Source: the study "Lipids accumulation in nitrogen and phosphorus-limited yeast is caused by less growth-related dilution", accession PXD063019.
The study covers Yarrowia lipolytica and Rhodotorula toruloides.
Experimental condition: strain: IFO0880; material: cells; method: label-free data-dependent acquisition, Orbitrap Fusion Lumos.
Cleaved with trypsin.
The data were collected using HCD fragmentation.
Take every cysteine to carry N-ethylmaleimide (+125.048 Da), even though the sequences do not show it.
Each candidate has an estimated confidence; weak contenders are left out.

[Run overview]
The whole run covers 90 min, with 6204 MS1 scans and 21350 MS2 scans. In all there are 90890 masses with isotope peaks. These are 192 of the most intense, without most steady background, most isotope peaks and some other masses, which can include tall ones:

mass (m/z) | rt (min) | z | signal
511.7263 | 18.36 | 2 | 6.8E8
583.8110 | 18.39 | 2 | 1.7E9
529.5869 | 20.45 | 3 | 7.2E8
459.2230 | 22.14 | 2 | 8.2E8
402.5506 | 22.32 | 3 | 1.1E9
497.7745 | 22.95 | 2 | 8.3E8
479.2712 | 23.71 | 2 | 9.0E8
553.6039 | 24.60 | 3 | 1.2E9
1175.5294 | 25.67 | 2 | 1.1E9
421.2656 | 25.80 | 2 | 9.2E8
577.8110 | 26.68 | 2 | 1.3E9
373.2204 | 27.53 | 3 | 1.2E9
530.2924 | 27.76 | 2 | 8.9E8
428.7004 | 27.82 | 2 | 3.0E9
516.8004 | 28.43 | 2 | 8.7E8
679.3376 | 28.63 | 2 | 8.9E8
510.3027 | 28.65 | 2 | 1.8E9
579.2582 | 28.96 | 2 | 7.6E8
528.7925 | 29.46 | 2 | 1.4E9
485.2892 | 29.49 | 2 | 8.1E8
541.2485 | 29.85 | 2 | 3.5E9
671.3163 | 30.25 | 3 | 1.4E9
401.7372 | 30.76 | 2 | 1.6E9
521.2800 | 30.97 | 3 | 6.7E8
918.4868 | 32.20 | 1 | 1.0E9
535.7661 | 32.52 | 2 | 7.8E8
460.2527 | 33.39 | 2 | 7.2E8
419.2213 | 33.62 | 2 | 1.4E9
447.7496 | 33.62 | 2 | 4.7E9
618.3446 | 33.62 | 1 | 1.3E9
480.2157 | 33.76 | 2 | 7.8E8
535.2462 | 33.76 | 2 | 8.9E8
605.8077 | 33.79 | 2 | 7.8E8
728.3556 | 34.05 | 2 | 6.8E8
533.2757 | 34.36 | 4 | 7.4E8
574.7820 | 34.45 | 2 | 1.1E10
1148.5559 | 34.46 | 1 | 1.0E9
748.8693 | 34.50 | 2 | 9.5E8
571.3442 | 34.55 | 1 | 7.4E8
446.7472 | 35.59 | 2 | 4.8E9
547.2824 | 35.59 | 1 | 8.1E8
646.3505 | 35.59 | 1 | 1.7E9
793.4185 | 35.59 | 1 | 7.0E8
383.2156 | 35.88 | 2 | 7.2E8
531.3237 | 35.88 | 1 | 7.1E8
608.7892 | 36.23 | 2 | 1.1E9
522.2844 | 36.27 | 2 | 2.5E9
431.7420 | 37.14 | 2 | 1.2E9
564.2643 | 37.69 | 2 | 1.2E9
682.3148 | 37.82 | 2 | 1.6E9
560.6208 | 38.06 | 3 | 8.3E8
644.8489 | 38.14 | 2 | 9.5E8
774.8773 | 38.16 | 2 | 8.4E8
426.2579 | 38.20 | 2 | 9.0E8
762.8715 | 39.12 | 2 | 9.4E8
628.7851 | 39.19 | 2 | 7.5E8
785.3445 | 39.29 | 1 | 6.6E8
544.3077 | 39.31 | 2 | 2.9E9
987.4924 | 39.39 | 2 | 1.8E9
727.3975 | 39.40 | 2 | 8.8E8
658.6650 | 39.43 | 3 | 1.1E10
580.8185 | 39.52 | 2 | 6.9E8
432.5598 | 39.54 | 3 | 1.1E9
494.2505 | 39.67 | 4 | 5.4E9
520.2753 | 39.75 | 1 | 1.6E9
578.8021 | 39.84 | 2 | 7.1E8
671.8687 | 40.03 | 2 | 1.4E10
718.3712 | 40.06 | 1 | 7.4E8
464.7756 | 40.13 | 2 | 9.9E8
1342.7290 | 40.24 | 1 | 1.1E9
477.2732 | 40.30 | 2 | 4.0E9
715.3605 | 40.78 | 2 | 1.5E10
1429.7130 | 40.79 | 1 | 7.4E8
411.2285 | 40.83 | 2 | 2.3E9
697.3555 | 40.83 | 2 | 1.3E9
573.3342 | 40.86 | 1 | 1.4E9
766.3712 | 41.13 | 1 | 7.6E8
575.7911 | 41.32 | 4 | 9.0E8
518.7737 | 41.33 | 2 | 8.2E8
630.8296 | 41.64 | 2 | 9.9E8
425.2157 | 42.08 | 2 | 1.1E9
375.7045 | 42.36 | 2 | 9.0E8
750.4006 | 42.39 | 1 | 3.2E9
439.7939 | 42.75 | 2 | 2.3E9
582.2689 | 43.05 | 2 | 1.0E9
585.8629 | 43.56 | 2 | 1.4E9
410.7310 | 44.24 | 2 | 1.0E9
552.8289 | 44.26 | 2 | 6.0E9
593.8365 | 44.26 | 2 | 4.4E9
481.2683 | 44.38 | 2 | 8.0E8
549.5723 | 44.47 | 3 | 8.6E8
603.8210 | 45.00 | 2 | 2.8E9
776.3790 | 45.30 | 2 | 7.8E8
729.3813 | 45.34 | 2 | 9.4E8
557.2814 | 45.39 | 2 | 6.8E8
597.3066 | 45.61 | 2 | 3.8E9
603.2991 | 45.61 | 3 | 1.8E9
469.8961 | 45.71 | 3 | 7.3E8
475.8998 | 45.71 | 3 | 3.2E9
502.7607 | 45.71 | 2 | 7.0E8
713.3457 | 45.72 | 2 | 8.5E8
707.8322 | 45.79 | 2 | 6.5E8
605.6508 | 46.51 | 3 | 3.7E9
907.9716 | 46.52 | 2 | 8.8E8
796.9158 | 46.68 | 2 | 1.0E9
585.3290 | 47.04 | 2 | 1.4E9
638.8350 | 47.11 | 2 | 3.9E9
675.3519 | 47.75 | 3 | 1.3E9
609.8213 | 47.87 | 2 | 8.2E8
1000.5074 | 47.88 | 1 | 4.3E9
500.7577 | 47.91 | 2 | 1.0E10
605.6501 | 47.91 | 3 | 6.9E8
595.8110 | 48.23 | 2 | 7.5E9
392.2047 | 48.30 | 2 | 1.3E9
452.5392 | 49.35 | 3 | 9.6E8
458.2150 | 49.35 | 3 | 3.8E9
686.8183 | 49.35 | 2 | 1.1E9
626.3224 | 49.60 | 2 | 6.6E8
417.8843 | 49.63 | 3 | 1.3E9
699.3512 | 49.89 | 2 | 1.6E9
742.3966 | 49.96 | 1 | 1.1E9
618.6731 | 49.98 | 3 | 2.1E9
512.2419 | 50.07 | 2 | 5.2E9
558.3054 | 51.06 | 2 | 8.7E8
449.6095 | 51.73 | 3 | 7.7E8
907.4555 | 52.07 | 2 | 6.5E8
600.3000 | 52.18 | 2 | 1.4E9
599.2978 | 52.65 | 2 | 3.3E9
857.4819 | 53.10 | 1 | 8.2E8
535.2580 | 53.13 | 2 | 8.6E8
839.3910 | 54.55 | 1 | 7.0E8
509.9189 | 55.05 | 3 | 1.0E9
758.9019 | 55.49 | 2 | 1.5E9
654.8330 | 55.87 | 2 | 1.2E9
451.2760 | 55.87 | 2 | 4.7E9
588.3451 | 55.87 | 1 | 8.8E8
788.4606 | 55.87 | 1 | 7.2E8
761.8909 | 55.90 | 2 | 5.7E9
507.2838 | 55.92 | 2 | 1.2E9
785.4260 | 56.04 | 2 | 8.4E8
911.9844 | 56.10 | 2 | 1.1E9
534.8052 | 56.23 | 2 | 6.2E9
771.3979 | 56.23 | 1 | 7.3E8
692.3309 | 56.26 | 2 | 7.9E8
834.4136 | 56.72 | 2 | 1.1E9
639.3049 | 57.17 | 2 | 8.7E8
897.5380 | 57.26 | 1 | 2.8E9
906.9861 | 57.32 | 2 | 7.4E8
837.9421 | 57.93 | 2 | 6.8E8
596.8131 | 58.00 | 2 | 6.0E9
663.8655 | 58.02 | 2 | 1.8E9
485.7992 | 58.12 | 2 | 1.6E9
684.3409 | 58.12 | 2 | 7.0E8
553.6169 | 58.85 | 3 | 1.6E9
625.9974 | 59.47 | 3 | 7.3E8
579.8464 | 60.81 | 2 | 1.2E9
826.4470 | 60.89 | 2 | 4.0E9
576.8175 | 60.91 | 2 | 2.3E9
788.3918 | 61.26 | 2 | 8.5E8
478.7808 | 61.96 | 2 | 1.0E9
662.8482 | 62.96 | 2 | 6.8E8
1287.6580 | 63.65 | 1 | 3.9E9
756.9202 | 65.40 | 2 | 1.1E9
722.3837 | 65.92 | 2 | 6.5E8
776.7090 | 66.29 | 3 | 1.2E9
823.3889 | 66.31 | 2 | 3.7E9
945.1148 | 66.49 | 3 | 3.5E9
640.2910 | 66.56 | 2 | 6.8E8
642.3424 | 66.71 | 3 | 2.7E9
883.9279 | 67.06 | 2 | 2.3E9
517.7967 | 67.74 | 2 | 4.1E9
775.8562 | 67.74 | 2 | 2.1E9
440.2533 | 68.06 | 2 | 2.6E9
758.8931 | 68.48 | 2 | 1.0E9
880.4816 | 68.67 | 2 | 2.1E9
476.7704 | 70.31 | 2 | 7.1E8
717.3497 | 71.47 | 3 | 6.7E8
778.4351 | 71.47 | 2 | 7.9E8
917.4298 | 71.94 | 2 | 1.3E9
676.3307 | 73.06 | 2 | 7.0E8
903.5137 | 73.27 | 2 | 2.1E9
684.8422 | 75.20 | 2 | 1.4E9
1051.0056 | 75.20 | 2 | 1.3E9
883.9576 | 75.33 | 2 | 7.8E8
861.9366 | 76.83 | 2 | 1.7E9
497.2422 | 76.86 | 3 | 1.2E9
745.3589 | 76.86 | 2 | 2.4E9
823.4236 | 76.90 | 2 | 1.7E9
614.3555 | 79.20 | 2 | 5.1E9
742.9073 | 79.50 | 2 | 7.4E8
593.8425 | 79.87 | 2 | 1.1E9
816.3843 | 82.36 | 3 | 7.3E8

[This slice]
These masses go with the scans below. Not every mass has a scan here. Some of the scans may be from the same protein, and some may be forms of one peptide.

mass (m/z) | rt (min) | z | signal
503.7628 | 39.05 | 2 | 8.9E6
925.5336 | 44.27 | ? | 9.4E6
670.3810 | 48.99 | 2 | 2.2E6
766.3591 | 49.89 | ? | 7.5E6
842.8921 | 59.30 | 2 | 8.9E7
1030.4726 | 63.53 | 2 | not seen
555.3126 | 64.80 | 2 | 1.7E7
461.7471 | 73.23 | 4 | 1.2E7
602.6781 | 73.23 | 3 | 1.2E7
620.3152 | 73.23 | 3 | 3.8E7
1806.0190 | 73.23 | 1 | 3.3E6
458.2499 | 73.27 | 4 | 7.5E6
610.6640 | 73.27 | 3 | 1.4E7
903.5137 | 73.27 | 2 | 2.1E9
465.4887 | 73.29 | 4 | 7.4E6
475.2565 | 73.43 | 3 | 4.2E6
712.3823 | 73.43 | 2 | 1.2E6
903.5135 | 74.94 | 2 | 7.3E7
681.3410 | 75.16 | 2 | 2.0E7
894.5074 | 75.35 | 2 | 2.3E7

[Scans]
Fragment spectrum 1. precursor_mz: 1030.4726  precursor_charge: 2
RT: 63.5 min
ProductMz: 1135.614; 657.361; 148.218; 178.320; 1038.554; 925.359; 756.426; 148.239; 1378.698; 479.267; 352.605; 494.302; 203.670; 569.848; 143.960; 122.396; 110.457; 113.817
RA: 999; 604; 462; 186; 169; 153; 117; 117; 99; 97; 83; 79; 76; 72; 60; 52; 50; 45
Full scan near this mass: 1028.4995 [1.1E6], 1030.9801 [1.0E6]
Peaks accounted for: no assignments
Ranked matches: no confident match

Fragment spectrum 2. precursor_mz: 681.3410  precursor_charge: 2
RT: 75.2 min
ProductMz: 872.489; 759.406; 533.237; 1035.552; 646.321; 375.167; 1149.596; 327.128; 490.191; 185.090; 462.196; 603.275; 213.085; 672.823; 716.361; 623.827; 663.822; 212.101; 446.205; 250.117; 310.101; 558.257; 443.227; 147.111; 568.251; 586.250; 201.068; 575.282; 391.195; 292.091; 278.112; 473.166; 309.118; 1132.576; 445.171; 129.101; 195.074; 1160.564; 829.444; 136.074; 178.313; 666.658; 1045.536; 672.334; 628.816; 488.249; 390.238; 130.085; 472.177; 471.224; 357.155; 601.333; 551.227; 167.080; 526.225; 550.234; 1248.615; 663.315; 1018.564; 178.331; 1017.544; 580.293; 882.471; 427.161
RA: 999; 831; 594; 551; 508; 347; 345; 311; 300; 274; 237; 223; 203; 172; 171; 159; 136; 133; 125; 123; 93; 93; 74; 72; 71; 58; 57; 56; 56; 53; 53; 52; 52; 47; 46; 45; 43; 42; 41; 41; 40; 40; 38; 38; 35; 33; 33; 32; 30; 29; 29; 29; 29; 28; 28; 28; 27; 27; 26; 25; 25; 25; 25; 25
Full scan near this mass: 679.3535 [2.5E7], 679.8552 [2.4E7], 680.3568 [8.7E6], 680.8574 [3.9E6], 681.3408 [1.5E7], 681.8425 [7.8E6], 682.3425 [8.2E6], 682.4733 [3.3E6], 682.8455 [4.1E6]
Peaks accounted for:
m/z 129.101: y1-H2O
m/z 130.085: y1-NH3
m/z 136.074: Y immonium
m/z 147.111: y1
m/z 185.090: a2
m/z 195.074: b2-H2O
m/z 212.101: PN internal
m/z 213.085: b2
m/z 250.117: NY-CO internal
m/z 278.112: NY internal
m/z 309.118: b3-H2O
m/z 310.101: b3-NH3
m/z 327.128: b3
m/z 357.155: y2-H2O
m/z 375.167: y2
m/z 390.238: YLL internal
m/z 391.195: NYL internal
m/z 446.205: y3
m/z 462.196: a4
m/z 472.177: b4-H2O
m/z 473.166: b4-NH3
m/z 488.249: PNYL internal
m/z 490.191: b4
m/z 533.237: y4
m/z 575.282: a5
m/z 586.250: b5-NH3
m/z 601.333: PNYLL internal
m/z 603.275: b5
m/z 623.827: y10²⁺
m/z 646.321: y5
m/z 672.334: p-H2O²⁺
m/z 672.823: p-NH3²⁺
m/z 716.361: b6
m/z 759.406: y6
m/z 829.444: b7
m/z 872.489: y7
m/z 1017.544: y8-H2O
m/z 1035.552: y8
m/z 1132.576: y9-NH3
m/z 1149.596: y9
Ranked matches:
1. DPNYLLISACK: 99%
Protein: Serine-threonine kinase receptor-associated protein (RHTO0S_15e03356g, A0A061BET8)

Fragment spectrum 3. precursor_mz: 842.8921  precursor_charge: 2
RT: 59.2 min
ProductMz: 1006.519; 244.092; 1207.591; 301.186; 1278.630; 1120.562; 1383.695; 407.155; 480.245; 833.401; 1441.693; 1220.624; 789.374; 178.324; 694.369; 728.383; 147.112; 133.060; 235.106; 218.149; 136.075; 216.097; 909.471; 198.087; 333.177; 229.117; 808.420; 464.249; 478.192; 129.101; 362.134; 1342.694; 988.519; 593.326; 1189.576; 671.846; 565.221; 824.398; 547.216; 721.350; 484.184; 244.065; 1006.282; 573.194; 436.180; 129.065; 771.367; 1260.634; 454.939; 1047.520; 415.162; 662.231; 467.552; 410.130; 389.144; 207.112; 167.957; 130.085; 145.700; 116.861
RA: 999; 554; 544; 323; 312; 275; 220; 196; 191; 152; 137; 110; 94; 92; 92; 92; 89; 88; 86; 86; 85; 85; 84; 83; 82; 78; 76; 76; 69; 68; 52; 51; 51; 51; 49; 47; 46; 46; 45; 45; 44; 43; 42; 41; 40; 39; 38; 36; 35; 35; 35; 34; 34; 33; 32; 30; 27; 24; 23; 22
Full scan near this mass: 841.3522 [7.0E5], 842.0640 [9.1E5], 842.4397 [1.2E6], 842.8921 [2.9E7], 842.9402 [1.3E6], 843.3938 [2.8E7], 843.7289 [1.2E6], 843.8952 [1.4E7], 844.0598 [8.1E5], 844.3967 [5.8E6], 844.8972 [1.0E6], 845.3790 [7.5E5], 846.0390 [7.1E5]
Peaks accounted for:
m/z 129.101: y1-H2O
m/z 130.085: y1-NH3
m/z 136.075: Y immonium
m/z 147.112: y1
m/z 207.112: YA-CO internal
m/z 216.097: a2
m/z 218.149: y2
m/z 235.106: YA internal
m/z 244.092: b2
m/z 333.177: y3
m/z 389.144: b3-H2O
m/z 407.155: b3
m/z 436.180: YASN internal
m/z 478.192: b4
m/z 480.245: y4
m/z 547.216: b5-H2O
m/z 565.221: b5
m/z 593.326: y5
m/z 694.369: y6
m/z 721.350: y13²⁺
m/z 808.420: y7
m/z 909.471: y8
m/z 1006.519: y9
m/z 1120.562: y10
m/z 1189.576: y11-H2O
m/z 1207.591: y11
m/z 1278.630: y12
m/z 1441.693: y13
Ranked matches:
1. N(deam)QYASNPTNTIFDAK: 75%
2. NQ(deam)YASNPTNTIFDAK: 20%
The doubt is over which residue is modified.
Protein: non-chaperonin molecular chaperone ATPase (FGENESH: predicted gene_1.540, A0A0K3C4V2)

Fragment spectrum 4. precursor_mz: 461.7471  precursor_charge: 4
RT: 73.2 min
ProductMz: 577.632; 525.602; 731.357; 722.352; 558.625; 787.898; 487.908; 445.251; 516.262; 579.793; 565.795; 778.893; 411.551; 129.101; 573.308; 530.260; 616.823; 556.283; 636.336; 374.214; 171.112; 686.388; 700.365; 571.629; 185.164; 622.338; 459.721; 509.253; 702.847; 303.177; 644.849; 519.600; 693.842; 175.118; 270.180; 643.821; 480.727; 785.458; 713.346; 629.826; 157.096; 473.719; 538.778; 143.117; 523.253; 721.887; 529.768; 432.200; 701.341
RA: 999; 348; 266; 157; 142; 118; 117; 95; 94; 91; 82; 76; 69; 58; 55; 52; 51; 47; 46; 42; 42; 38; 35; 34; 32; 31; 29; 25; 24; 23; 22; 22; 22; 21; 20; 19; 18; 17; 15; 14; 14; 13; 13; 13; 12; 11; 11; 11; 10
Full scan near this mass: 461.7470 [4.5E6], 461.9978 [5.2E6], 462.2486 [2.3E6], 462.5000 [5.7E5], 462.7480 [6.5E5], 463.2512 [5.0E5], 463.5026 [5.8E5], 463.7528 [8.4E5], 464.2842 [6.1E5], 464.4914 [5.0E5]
Peaks accounted for: no assignments
Ranked matches: unknown

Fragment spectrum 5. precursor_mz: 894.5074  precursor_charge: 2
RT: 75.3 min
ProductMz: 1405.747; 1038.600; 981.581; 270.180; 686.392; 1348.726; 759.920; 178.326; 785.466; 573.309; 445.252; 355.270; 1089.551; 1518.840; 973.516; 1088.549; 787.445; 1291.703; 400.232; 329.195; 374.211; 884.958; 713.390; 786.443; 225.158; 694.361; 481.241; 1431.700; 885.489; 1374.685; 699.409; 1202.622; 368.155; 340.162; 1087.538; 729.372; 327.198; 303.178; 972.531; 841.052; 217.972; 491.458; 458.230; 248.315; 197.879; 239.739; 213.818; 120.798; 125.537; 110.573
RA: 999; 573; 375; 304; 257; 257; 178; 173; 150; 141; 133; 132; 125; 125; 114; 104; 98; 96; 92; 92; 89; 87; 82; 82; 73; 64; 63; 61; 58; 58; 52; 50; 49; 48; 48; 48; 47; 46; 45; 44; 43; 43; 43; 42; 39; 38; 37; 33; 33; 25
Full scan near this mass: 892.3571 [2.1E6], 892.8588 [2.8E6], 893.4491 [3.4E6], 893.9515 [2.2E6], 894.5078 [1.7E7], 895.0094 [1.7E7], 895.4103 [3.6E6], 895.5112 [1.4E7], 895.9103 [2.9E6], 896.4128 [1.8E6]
Peaks accounted for:
m/z 270.180: b3
m/z 303.178: y2
m/z 374.211: y3
m/z 445.252: y4
m/z 573.309: y5
m/z 686.392: y6
m/z 759.920: y16²⁺
m/z 785.466: y7
m/z 981.581: y9
m/z 1038.600: y10
m/z 1291.703: y13
m/z 1348.726: y14
m/z 1405.747: y15
m/z 1518.840: y16
Ranked matches:
1. IGVIGGD(-h2o)GVGPVVLQAAQR: 85%
Protein: BY PROTMAP: gi|472586130|gb|EMS23658.1| homoisocitrate dehydrogenase [Rhodosporidium toruloides NP11] gi|647397786|emb|CDR41047.1| RHTO0S05e11166g1_1 [Rhodosporidium toruloides] (FGENESH: predicted gene_12.323, A0A0K3CNQ1)

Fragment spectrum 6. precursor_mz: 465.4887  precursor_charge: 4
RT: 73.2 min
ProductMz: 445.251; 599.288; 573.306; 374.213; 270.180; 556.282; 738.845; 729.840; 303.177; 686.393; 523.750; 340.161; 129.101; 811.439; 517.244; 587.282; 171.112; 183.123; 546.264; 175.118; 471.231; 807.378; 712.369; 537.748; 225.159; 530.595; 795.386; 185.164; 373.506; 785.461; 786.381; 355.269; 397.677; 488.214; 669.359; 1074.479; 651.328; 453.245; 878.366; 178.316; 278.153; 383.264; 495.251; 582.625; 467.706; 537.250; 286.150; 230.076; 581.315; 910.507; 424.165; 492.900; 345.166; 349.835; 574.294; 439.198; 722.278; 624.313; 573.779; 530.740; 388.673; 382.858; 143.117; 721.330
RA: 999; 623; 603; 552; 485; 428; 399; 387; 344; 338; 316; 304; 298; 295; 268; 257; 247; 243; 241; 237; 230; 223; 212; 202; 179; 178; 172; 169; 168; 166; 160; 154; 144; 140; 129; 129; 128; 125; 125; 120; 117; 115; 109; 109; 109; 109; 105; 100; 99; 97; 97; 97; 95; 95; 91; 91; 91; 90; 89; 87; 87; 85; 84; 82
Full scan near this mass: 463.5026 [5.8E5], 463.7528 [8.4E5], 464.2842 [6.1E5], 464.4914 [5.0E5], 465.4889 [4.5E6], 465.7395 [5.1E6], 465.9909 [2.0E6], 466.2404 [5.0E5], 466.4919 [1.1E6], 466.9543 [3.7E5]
Peaks accounted for: no assignments
Ranked matches: none found

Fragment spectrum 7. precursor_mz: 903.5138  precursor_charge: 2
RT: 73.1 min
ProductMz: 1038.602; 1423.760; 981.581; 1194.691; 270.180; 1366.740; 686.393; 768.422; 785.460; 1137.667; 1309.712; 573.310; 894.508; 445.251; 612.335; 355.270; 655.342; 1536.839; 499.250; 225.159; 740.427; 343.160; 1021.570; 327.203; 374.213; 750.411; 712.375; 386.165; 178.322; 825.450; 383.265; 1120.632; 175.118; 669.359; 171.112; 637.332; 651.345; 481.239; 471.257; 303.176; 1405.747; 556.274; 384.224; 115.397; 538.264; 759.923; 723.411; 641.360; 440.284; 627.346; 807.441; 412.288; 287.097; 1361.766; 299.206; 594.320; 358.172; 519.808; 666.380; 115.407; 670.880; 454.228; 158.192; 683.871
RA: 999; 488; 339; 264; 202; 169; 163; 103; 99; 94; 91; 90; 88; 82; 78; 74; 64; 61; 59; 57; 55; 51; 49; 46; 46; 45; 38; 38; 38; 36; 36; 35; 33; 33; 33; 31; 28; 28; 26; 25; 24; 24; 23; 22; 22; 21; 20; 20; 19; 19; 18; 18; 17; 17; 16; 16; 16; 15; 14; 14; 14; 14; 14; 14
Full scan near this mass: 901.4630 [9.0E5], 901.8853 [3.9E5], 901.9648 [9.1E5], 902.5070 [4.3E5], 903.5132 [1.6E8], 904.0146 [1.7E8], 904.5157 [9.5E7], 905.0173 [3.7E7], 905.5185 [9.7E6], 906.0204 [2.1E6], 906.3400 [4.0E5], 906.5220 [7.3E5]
Against scan 5, this peptide measures about 18.01 Da heavier. Shared peaks include scan 5's y2, y3, y4, y5, y6, y7, y9 and y10. Moved by the same mass: scan 5's y13 to 1309.712, y14 to 1366.740, y15 to 1423.760, y16 to 1536.839.
Peaks accounted for:
m/z 171.112: b2
m/z 175.118: y1
m/z 270.180: b3
m/z 287.097: GGDG internal
m/z 303.176: y2
m/z 327.203: GVIG internal
m/z 343.160: IGGD internal
m/z 355.270: a4
m/z 374.213: y3
m/z 383.265: b4
m/z 384.224: LQAA internal
m/z 412.288: a5
m/z 440.284: b5
m/z 445.251: y4
m/z 519.808: y10²⁺
m/z 556.274: y5-NH3
m/z 573.310: y5
m/z 594.320: b7-H2O
m/z 612.335: b7
m/z 641.360: a8
m/z 651.345: b8-H2O
m/z 669.359: b8
m/z 683.871: y14²⁺
m/z 686.393: y6
m/z 712.375: y15²⁺
m/z 740.427: a9
m/z 750.411: b9-H2O
m/z 759.923: y16-H2O²⁺
m/z 768.422: b9
m/z 785.460: y7
m/z 807.441: b10-H2O
m/z 825.450: b10
m/z 894.508: p-H2O²⁺
m/z 981.581: y9
m/z 1021.570: b12
m/z 1038.602: y10
m/z 1120.632: b13
m/z 1137.667: y11
m/z 1194.691: y12
m/z 1309.712: y13
m/z 1361.766: b15
m/z 1366.740: y14
m/z 1405.747: y15-H2O
m/z 1423.760: y15
m/z 1536.839: y16
Ranked matches:
1. IGVIGGDGVGPVVLQAAQR: 99%
Protein: BY PROTMAP: gi|472586130|gb|EMS23658.1| homoisocitrate dehydrogenase [Rhodosporidium toruloides NP11] gi|647397786|emb|CDR41047.1| RHTO0S05e11166g1_1 [Rhodosporidium toruloides] (FGENESH: predicted gene_12.323, A0A0K3CNQ1)

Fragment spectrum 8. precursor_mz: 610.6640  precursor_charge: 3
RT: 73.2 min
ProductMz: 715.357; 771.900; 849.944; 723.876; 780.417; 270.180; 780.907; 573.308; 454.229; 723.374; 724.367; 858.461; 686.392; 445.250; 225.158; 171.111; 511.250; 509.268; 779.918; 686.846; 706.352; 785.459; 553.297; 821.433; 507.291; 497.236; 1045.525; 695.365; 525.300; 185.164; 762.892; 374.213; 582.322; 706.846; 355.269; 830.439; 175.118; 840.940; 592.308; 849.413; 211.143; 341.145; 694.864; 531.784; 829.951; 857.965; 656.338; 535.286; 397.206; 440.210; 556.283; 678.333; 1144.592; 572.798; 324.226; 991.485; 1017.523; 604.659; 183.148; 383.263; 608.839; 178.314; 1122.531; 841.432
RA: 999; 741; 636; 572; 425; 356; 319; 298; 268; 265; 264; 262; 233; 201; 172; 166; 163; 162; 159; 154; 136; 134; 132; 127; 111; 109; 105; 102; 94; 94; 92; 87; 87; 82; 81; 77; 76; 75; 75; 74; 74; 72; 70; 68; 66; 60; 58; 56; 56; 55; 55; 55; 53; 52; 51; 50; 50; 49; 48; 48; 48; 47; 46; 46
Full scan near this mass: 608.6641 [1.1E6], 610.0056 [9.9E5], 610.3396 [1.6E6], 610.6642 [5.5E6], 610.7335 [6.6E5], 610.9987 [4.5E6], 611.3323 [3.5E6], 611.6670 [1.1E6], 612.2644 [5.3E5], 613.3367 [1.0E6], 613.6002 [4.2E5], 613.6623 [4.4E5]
Relative to scan 7, this peptide measures about 23.96 Da heavier. Recurring here: scan 7's b3, b4, y1, y3, y4, y5, y6 and y7. Shifted by that mass, divided by the ion's charge: scan 7's b10 to 849.413, b12 to 1045.525, b13 to 1144.592, y15²⁺ to 724.367.
Peaks accounted for:
m/z 171.111: b2
m/z 175.118: y1
m/z 270.180: b3
m/z 355.269: a4
m/z 374.213: y3
m/z 383.263: b4
m/z 445.250: y4
m/z 556.283: y5-NH3
m/z 573.308: y5
m/z 604.659: p-H2O³⁺
m/z 686.392: y6
m/z 686.846: y14-H2O²⁺
m/z 715.357: y15-H2O²⁺
m/z 724.367: y15²⁺
m/z 771.900: y16-H2O²⁺
m/z 780.907: y16²⁺
m/z 785.459: y7
m/z 821.433: y17-H2O²⁺
m/z 830.439: y17²⁺
m/z 849.413: b10
m/z 849.944: y18-H2O²⁺
m/z 1017.523: a12
m/z 1045.525: b12
m/z 1144.592: b13
Ranked matches:
1. IGVIGGDGVGPVVLQAAQR and an aluminium ion in place of three protons (+23.958 Da), position not fixed by the fragments: 90%
Protein: BY PROTMAP: gi|472586130|gb|EMS23658.1| homoisocitrate dehydrogenase [Rhodosporidium toruloides NP11] gi|647397786|emb|CDR41047.1| RHTO0S05e11166g1_1 [Rhodosporidium toruloides] (FGENESH: predicted gene_12.323, A0A0K3CNQ1)

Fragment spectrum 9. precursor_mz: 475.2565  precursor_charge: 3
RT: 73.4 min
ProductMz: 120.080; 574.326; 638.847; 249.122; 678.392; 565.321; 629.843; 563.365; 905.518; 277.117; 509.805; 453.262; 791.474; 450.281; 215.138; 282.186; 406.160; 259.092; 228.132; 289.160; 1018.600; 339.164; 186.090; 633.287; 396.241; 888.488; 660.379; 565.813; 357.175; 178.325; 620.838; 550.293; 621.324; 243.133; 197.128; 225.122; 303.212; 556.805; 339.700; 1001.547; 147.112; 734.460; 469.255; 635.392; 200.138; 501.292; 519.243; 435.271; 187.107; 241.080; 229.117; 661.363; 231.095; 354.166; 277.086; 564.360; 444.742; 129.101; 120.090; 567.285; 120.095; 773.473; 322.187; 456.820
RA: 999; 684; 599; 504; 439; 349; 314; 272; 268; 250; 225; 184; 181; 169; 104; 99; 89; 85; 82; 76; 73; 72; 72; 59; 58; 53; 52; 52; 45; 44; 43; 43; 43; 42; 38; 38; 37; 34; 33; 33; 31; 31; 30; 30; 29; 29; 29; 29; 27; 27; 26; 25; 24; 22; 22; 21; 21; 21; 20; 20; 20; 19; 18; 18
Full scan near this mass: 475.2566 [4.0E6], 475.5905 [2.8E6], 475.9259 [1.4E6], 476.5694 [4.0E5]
Peaks accounted for:
m/z 120.080: F immonium
m/z 129.101: y1-H2O
m/z 147.112: y1
m/z 200.138: LN-CO internal
m/z 215.138: EL-CO internal
m/z 225.122: EL-H2O internal
m/z 228.132: LN internal
m/z 229.117: LD internal
m/z 231.095: EE-CO internal
m/z 241.080: EE-H2O internal
m/z 243.133: EL internal
m/z 249.122: a2
m/z 259.092: EE internal
m/z 277.117: b2
m/z 282.186: y4²⁺
m/z 303.212: y2
m/z 339.164: ELN-H2O internal
m/z 339.700: y5²⁺
m/z 357.175: ELN internal
m/z 396.241: y6²⁺
m/z 406.160: b3
m/z 450.281: y3
m/z 453.262: y7²⁺
m/z 469.255: p-H2O³⁺
m/z 501.292: y8-NH3²⁺
m/z 509.805: y8²⁺
m/z 519.243: b4
m/z 563.365: y4
m/z 565.321: y9-H2O²⁺
m/z 565.813: y9-NH3²⁺
m/z 574.326: y9²⁺
m/z 629.843: y10-H2O²⁺
m/z 633.287: b5
m/z 638.847: y10²⁺
m/z 660.379: y5-H2O
m/z 661.363: y5-NH3
m/z 678.392: y5
m/z 791.474: y6
m/z 888.488: y7-NH3
m/z 905.518: y7
m/z 1018.600: y8
Ranked matches:
1. FEELNLDLFRK: 99%
Protein: non-chaperonin molecular chaperone ATPase (FGENESH: predicted gene_1.540, A0A0K3C4V2)

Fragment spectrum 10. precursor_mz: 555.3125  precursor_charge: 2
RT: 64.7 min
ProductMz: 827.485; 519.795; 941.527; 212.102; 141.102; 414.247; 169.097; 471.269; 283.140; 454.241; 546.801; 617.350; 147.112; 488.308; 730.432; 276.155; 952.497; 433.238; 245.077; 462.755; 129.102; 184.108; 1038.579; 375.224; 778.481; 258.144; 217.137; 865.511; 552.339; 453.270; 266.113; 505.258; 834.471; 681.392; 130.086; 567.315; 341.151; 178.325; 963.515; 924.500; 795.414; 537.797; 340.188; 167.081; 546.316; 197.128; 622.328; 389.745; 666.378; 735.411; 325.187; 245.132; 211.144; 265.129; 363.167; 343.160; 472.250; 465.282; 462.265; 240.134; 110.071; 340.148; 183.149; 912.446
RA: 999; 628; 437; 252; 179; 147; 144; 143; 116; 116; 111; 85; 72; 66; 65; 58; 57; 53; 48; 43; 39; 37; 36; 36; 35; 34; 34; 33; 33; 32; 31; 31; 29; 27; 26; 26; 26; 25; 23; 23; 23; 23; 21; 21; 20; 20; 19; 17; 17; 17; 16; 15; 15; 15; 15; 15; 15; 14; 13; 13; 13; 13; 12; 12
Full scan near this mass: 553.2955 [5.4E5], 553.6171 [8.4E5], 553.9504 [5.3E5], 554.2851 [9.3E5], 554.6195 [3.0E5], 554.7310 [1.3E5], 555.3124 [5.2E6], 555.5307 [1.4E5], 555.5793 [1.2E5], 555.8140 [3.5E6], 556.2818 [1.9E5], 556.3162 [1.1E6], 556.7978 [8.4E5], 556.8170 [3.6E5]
Peaks accounted for:
m/z 129.102: y1-H2O
m/z 130.086: y1-NH3
m/z 141.102: a2
m/z 147.112: y1
m/z 169.097: b2
m/z 183.149: PL-CO internal
m/z 184.108: PN-CO internal
m/z 211.144: PL internal
m/z 212.102: PN internal
m/z 258.144: y2-H2O
m/z 265.129: b3-H2O
m/z 266.113: b3-NH3
m/z 276.155: y2
m/z 283.140: b3
m/z 325.187: NPL internal
m/z 340.188: PLE internal
m/z 363.167: b4-NH3
m/z 375.224: y3
m/z 414.247: y7²⁺
m/z 453.270: PLEL internal
m/z 462.265: y8-H2O²⁺
m/z 462.755: y8-NH3²⁺
m/z 471.269: y8²⁺
m/z 488.308: y4
m/z 519.795: y9²⁺
m/z 546.801: p-NH3²⁺
m/z 552.339: PLELV internal
m/z 617.350: y5
m/z 730.432: y6
m/z 827.485: y7
m/z 834.471: b8
m/z 924.500: y8-NH3
m/z 941.527: y8
m/z 963.515: b9
m/z 1038.579: y9
Ranked matches:
1. APNPLELVEK: 99%
Protein: Anti-silencing function protein 1 (FGENESH: predicted gene_13.161, A0A0K3CPT7)

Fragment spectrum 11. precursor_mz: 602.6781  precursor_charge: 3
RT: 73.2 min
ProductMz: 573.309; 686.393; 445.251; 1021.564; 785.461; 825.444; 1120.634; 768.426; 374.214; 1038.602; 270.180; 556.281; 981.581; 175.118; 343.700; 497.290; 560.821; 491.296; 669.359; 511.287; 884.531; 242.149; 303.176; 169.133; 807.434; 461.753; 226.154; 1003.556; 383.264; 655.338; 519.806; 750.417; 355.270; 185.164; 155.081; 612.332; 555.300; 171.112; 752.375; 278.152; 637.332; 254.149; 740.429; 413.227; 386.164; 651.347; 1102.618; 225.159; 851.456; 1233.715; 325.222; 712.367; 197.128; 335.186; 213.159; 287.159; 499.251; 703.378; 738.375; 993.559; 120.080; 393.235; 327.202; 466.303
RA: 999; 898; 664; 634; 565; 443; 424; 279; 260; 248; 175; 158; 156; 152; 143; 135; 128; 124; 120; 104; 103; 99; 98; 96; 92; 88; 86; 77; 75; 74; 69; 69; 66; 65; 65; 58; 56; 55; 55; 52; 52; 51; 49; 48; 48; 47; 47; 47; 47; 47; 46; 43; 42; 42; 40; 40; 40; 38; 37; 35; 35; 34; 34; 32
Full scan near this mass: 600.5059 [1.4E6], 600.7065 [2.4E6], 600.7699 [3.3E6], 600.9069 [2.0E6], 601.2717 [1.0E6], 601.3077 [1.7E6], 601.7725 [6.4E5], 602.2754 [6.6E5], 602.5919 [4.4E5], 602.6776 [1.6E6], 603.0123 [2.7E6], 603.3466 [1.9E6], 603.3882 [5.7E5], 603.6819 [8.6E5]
Same neutral mass as scan 7, at another charge and at about the same time. Shared peaks include scan 7's y3, y4, y5, y6, y7, y9, y10 and y10²⁺.
Peaks accounted for:
m/z 155.081: GP internal
m/z 169.133: PV-CO internal
m/z 171.112: b2
m/z 175.118: y1
m/z 185.164: VI-CO internal
m/z 197.128: PV internal
m/z 213.159: VI internal
m/z 242.149: LQ internal
m/z 254.149: VGP internal
m/z 270.180: b3
m/z 287.159: y5²⁺
m/z 303.176: y2
m/z 327.202: GVIG internal
m/z 335.186: y6-NH3²⁺
m/z 343.700: y6²⁺
m/z 355.270: a4
m/z 374.214: y3
m/z 383.264: b4
m/z 393.235: y7²⁺
m/z 445.251: y4
m/z 491.296: y9²⁺
m/z 511.287: y10-NH3²⁺
m/z 519.806: y10²⁺
m/z 556.281: y5-NH3
m/z 560.821: y11-NH3²⁺
m/z 573.309: y5
m/z 612.332: b7
m/z 651.347: b8-H2O
m/z 669.359: b8
m/z 686.393: y6
m/z 703.378: y15-H2O²⁺
m/z 740.429: a9
m/z 750.417: b9-H2O
m/z 768.426: b9
m/z 785.461: y7
m/z 807.434: b10-H2O
m/z 825.444: b10
m/z 884.531: y8
m/z 981.581: y9
m/z 1003.556: b12-H2O
m/z 1021.564: b12
m/z 1038.602: y10
m/z 1102.618: b13-H2O
m/z 1120.634: b13
m/z 1233.715: b14
Ranked matches:
1. IGVIGGDGVGPVVLQAAQR: 99%
Protein: BY PROTMAP: gi|472586130|gb|EMS23658.1| homoisocitrate dehydrogenase [Rhodosporidium toruloides NP11] gi|647397786|emb|CDR41047.1| RHTO0S05e11166g1_1 [Rhodosporidium toruloides] (FGENESH: predicted gene_12.323, A0A0K3CNQ1)

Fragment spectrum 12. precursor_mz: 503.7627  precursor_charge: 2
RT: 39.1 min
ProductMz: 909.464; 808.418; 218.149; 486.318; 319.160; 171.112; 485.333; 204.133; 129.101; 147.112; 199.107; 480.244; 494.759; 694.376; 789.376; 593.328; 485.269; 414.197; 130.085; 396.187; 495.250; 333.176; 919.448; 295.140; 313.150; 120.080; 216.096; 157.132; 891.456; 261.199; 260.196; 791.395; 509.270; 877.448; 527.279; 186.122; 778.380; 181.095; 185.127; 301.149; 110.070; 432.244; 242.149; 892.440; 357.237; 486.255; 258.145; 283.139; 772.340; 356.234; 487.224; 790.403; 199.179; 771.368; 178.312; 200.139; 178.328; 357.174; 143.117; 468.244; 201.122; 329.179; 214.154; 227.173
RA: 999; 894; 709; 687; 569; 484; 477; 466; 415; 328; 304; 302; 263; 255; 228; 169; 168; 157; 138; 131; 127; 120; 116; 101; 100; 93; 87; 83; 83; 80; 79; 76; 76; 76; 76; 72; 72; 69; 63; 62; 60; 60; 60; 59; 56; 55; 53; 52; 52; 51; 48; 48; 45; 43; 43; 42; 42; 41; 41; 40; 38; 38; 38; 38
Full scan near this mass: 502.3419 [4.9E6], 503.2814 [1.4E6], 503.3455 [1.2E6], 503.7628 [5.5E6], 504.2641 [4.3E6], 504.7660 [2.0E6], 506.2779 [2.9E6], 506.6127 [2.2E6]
Peaks accounted for:
m/z 120.080: F immonium
m/z 129.101: y1-H2O
m/z 130.085: y1-NH3
m/z 147.112: y1
m/z 171.112: a2
m/z 181.095: b2-H2O
m/z 199.107: b2
m/z 200.139: y2-H2O
m/z 201.122: y2-NH3
m/z 216.096: TN internal
m/z 218.149: y2
m/z 295.140: b3-H2O
m/z 313.150: b3
m/z 329.179: NTI internal
m/z 333.176: y3
m/z 396.187: b4-H2O
m/z 414.197: b4
m/z 480.244: y4
m/z 494.759: p-H2O²⁺
m/z 495.250: p-NH3²⁺
m/z 509.270: b5-H2O
m/z 527.279: b5
m/z 593.328: y5
m/z 694.376: y6
m/z 771.368: b7-H2O
m/z 789.376: b7
m/z 790.403: y7-H2O
m/z 791.395: y7-NH3
m/z 808.418: y7
m/z 891.456: y8-H2O
m/z 892.440: y8-NH3
m/z 909.464: y8
Ranked matches:
1. PTNTIFDAK: 99%
Protein: non-chaperonin molecular chaperone ATPase (FGENESH: predicted gene_1.540, A0A0K3C4V2)

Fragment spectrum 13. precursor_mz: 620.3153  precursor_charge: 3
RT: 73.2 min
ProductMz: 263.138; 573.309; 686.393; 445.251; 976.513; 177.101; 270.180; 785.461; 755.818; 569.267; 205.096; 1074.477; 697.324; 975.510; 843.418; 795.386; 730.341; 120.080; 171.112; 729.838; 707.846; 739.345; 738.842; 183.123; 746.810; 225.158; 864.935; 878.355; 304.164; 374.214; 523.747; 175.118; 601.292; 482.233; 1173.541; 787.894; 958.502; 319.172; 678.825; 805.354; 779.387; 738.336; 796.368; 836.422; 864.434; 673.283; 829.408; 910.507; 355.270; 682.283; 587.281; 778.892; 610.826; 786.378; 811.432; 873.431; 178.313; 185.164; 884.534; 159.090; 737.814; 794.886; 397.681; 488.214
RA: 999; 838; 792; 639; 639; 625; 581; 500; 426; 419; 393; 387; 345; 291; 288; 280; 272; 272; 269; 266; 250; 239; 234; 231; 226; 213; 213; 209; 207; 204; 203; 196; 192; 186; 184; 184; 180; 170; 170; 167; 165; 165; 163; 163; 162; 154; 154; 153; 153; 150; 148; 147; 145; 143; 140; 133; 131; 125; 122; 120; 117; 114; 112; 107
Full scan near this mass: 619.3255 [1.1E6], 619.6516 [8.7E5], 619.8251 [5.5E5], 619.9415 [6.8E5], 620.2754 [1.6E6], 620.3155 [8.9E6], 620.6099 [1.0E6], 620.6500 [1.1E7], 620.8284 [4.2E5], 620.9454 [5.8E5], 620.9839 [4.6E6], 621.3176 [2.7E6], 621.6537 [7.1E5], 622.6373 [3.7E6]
Relative to scan 7, this peptide measures about 52.91 Da heavier. Recurring here: scan 7's b2, b3, y1, y3, y4, y5, y6 and y7. Shifted by that mass, divided by the ion's charge: scan 7's b10 to 878.355, b12 to 1074.477, b13 to 1173.541, y15²⁺ to 738.842.
Peaks accounted for:
m/z 171.112: b2
m/z 175.118: y1
m/z 270.180: b3
m/z 374.214: y3
m/z 445.251: y4
m/z 573.309: y5
m/z 686.393: y6
m/z 729.838: y15-H2O²⁺
m/z 730.341: y15-H2O²⁺ iso1
m/z 738.842: y15²⁺
m/z 739.345: y15²⁺ iso1
m/z 785.461: y7
m/z 786.378: y16-H2O²⁺
m/z 795.386: y16²⁺
m/z 873.431: y18²⁺
m/z 878.355: b10
m/z 884.534: y8
m/z 1074.477: b12
m/z 1173.541: b13
Ranked matches:
1. IGVIGGDGVGPVVLQAAQR and an iron(III) ion in place of three protons (+52.911 Da), position not fixed by the fragments: 90%
Protein: BY PROTMAP: gi|472586130|gb|EMS23658.1| homoisocitrate dehydrogenase [Rhodosporidium toruloides NP11] gi|647397786|emb|CDR41047.1| RHTO0S05e11166g1_1 [Rhodosporidium toruloides] (FGENESH: predicted gene_12.323, A0A0K3CNQ1)

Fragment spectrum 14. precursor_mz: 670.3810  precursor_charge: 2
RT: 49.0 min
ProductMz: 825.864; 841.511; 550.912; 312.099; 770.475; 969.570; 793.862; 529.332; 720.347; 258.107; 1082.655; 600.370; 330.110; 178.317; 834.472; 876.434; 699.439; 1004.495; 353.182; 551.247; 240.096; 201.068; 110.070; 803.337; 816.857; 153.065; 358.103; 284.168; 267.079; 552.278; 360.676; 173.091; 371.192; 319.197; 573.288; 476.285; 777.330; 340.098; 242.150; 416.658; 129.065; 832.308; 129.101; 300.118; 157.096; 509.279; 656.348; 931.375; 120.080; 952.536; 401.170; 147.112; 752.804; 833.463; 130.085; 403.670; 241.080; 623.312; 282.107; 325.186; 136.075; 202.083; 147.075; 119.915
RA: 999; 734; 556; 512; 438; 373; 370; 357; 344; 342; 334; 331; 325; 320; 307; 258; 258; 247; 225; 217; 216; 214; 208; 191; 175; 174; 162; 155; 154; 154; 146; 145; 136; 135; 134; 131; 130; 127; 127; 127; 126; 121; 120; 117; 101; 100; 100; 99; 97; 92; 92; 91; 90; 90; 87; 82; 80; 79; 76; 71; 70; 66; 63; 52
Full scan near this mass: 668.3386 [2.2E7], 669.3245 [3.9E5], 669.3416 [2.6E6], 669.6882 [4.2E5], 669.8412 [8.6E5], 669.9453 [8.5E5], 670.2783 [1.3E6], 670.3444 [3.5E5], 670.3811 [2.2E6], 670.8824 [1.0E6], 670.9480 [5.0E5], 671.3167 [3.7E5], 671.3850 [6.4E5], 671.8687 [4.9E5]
Peaks accounted for:
m/z 129.101: y1-H2O
m/z 130.085: y1-NH3
m/z 147.112: y1
m/z 240.096: b2-H2O
m/z 241.080: b2-NH3
m/z 242.150: AAV internal
m/z 258.107: b2
m/z 319.197: y3
m/z 353.182: b3-H2O
m/z 371.192: b3
m/z 476.285: y10-H2O²⁺
m/z 529.332: y5
m/z 552.278: b5-H2O
m/z 600.370: y6
m/z 623.312: b6-H2O
m/z 699.439: y7
m/z 770.475: y8
m/z 841.511: y9
m/z 952.536: y10-NH3
m/z 969.570: y10
m/z 1082.655: y11
Ranked matches:
1. EQLQAAVAPITAK: 99%
Protein: non-chaperonin molecular chaperone ATPase (FGENESH: predicted gene_1.540, A0A0K3C4V2)

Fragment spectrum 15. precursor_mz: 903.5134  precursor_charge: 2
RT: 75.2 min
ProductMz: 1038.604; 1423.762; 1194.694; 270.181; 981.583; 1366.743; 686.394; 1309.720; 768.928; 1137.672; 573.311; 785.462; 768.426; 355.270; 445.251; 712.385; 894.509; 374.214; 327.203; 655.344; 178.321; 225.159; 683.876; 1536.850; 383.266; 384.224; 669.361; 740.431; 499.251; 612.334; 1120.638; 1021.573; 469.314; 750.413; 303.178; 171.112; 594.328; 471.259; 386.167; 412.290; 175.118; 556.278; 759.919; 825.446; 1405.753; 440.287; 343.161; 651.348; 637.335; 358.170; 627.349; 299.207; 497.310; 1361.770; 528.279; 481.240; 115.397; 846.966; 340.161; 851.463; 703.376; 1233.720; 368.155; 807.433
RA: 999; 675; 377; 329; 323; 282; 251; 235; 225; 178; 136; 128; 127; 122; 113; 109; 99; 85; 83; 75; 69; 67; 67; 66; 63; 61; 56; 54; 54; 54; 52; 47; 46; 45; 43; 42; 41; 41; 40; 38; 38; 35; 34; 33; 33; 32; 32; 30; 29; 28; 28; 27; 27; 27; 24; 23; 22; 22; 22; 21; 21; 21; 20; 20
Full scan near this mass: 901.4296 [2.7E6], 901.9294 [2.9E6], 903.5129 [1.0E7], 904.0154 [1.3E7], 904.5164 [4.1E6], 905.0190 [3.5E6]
Same neutral mass as scan 11, at another charge, but 2 min later. The peaks in common include scan 11's y2, y3, y4, y5, y6, y7, y9 and y10.
Peaks accounted for:
m/z 171.112: b2
m/z 175.118: y1
m/z 270.181: b3
m/z 303.178: y2
m/z 327.203: GVIG internal
m/z 343.161: IGGD internal
m/z 355.270: a4
m/z 374.214: y3
m/z 383.266: b4
m/z 384.224: LQAA internal
m/z 412.290: a5
m/z 440.287: b5
m/z 445.251: y4
m/z 469.314: a6
m/z 497.310: b6
m/z 556.278: y5-NH3
m/z 573.311: y5
m/z 594.328: b7-H2O
m/z 612.334: b7
m/z 651.348: b8-H2O
m/z 669.361: b8
m/z 683.876: y14²⁺
m/z 686.394: y6
m/z 703.376: y15-H2O²⁺
m/z 712.385: y15²⁺
m/z 740.431: a9
m/z 750.413: b9-H2O
m/z 759.919: y16-H2O²⁺
m/z 768.426: b9
m/z 768.928: y16²⁺
m/z 785.462: y7
m/z 807.433: b10-H2O
m/z 825.446: b10
m/z 846.966: y18²⁺
m/z 894.509: p-H2O²⁺
m/z 981.583: y9
m/z 1021.573: b12
m/z 1038.604: y10
m/z 1120.638: b13
m/z 1137.672: y11
m/z 1194.694: y12
m/z 1233.720: b14
m/z 1309.720: y13
m/z 1361.770: b15
m/z 1366.743: y14
m/z 1405.753: y15-H2O
m/z 1423.762: y15
m/z 1536.850: y16
Ranked matches:
1. IGVIGGDGVGPVVLQAAQR: 99%
Protein: BY PROTMAP: gi|472586130|gb|EMS23658.1| homoisocitrate dehydrogenase [Rhodosporidium toruloides NP11] gi|647397786|emb|CDR41047.1| RHTO0S05e11166g1_1 [Rhodosporidium toruloides] (FGENESH: predicted gene_12.323, A0A0K3CNQ1)

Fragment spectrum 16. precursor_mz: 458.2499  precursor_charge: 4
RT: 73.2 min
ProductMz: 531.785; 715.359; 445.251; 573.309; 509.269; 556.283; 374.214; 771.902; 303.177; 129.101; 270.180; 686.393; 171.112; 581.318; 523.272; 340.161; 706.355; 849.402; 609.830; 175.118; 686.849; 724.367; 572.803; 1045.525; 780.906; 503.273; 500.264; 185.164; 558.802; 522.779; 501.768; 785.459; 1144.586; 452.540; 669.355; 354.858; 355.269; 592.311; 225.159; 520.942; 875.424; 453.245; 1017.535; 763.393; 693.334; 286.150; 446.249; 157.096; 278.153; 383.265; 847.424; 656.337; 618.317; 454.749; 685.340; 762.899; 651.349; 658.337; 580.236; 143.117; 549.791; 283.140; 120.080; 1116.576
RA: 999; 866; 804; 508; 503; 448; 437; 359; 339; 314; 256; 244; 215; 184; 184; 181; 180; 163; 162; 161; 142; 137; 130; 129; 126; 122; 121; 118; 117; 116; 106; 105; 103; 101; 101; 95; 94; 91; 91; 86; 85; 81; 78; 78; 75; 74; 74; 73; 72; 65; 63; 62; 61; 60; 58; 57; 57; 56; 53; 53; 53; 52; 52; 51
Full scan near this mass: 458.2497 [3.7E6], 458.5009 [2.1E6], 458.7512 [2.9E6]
The same neutral mass and time as scan 8, whose b13, y3, y4, y5, y6, y7, y15²⁺ and y16²⁺ are here too. So it is probably the same peptide, though this scan can't settle it alone.
Peaks accounted for: no assignments
Ranked matches: no peptide assigned

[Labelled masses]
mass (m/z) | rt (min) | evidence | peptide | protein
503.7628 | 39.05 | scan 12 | PTNTIFDAK | non-chaperonin molecular chaperone ATPase (A0A0K3C4V2)
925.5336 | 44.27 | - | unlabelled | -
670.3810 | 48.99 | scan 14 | EQLQAAVAPITAK | non-chaperonin molecular chaperone ATPase (A0A0K3C4V2)
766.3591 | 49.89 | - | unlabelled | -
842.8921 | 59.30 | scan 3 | N(deam)QYASNPTNTIFDAK (site uncertain) | non-chaperonin molecular chaperone ATPase (A0A0K3C4V2)
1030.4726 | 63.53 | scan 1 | unlabelled | -
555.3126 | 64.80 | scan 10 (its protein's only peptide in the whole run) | APNPLELVEK | Anti-silencing function protein 1 (A0A0K3CPT7) (rests on one peptide)
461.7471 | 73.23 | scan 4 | unlabelled | -
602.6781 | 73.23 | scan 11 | IGVIGGDGVGPVVLQAAQR | BY PROTMAP: gi|472586130|gb|EMS23658.1| homoisocitrate dehydrogenase [Rhodosporidium toruloides NP11] gi|647397786|emb|CDR41047.1| RHTO0S05e11166g1_1 [Rhodosporidium toruloides] (A0A0K3CNQ1)
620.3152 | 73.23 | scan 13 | IGVIGGDGVGPVVLQAAQR plus an iron(III) ion in place of three protons (+52.911 Da), site not determined | BY PROTMAP: gi|472586130|gb|EMS23658.1| homoisocitrate dehydrogenase [Rhodosporidium toruloides NP11] gi|647397786|emb|CDR41047.1| RHTO0S05e11166g1_1 [Rhodosporidium toruloides] (A0A0K3CNQ1)
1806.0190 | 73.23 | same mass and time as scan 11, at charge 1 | IGVIGGDGVGPVVLQAAQR | BY PROTMAP: gi|472586130|gb|EMS23658.1| homoisocitrate dehydrogenase [Rhodosporidium toruloides NP11] gi|647397786|emb|CDR41047.1| RHTO0S05e11166g1_1 [Rhodosporidium toruloides] (A0A0K3CNQ1)
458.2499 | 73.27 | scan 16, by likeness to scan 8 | IGVIGGDGVGPVVLQAAQR, carrying an aluminium ion in place of three protons (+23.958 Da) at an undetermined site | BY PROTMAP: gi|472586130|gb|EMS23658.1| homoisocitrate dehydrogenase [Rhodosporidium toruloides NP11] gi|647397786|emb|CDR41047.1| RHTO0S05e11166g1_1 [Rhodosporidium toruloides] (A0A0K3CNQ1)
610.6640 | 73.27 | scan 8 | IGVIGGDGVGPVVLQAAQR, carrying an aluminium ion in place of three protons (+23.958 Da) at an undetermined site | BY PROTMAP: gi|472586130|gb|EMS23658.1| homoisocitrate dehydrogenase [Rhodosporidium toruloides NP11] gi|647397786|emb|CDR41047.1| RHTO0S05e11166g1_1 [Rhodosporidium toruloides] (A0A0K3CNQ1)
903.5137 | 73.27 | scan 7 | IGVIGGDGVGPVVLQAAQR | BY PROTMAP: gi|472586130|gb|EMS23658.1| homoisocitrate dehydrogenase [Rhodosporidium toruloides NP11] gi|647397786|emb|CDR41047.1| RHTO0S05e11166g1_1 [Rhodosporidium toruloides] (A0A0K3CNQ1)
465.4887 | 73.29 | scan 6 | unlabelled | -
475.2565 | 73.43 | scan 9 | FEELNLDLFRK | non-chaperonin molecular chaperone ATPase (A0A0K3C4V2)
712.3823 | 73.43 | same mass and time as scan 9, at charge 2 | FEELNLDLFRK | non-chaperonin molecular chaperone ATPase (A0A0K3C4V2)
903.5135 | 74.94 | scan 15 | IGVIGGDGVGPVVLQAAQR | BY PROTMAP: gi|472586130|gb|EMS23658.1| homoisocitrate dehydrogenase [Rhodosporidium toruloides NP11] gi|647397786|emb|CDR41047.1| RHTO0S05e11166g1_1 [Rhodosporidium toruloides] (A0A0K3CNQ1)
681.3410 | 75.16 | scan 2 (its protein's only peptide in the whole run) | DPNYLLISACK | Serine-threonine kinase receptor-associated protein (A0A061BET8) (rests on one peptide)
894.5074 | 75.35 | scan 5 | IGVIGGD(-h2o)GVGPVVLQAAQR | BY PROTMAP: gi|472586130|gb|EMS23658.1| homoisocitrate dehydrogenase [Rhodosporidium toruloides NP11] gi|647397786|emb|CDR41047.1| RHTO0S05e11166g1_1 [Rhodosporidium toruloides] (A0A0K3CNQ1)

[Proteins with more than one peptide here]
- Scans 3, 9, 12 and 14: 4 peptides of non-chaperonin molecular chaperone ATPase (FGENESH: predicted gene_1.540, A0A0K3C4V2). These scans cover residues 84-98, 330-340 and 625-637 of its 658 residues.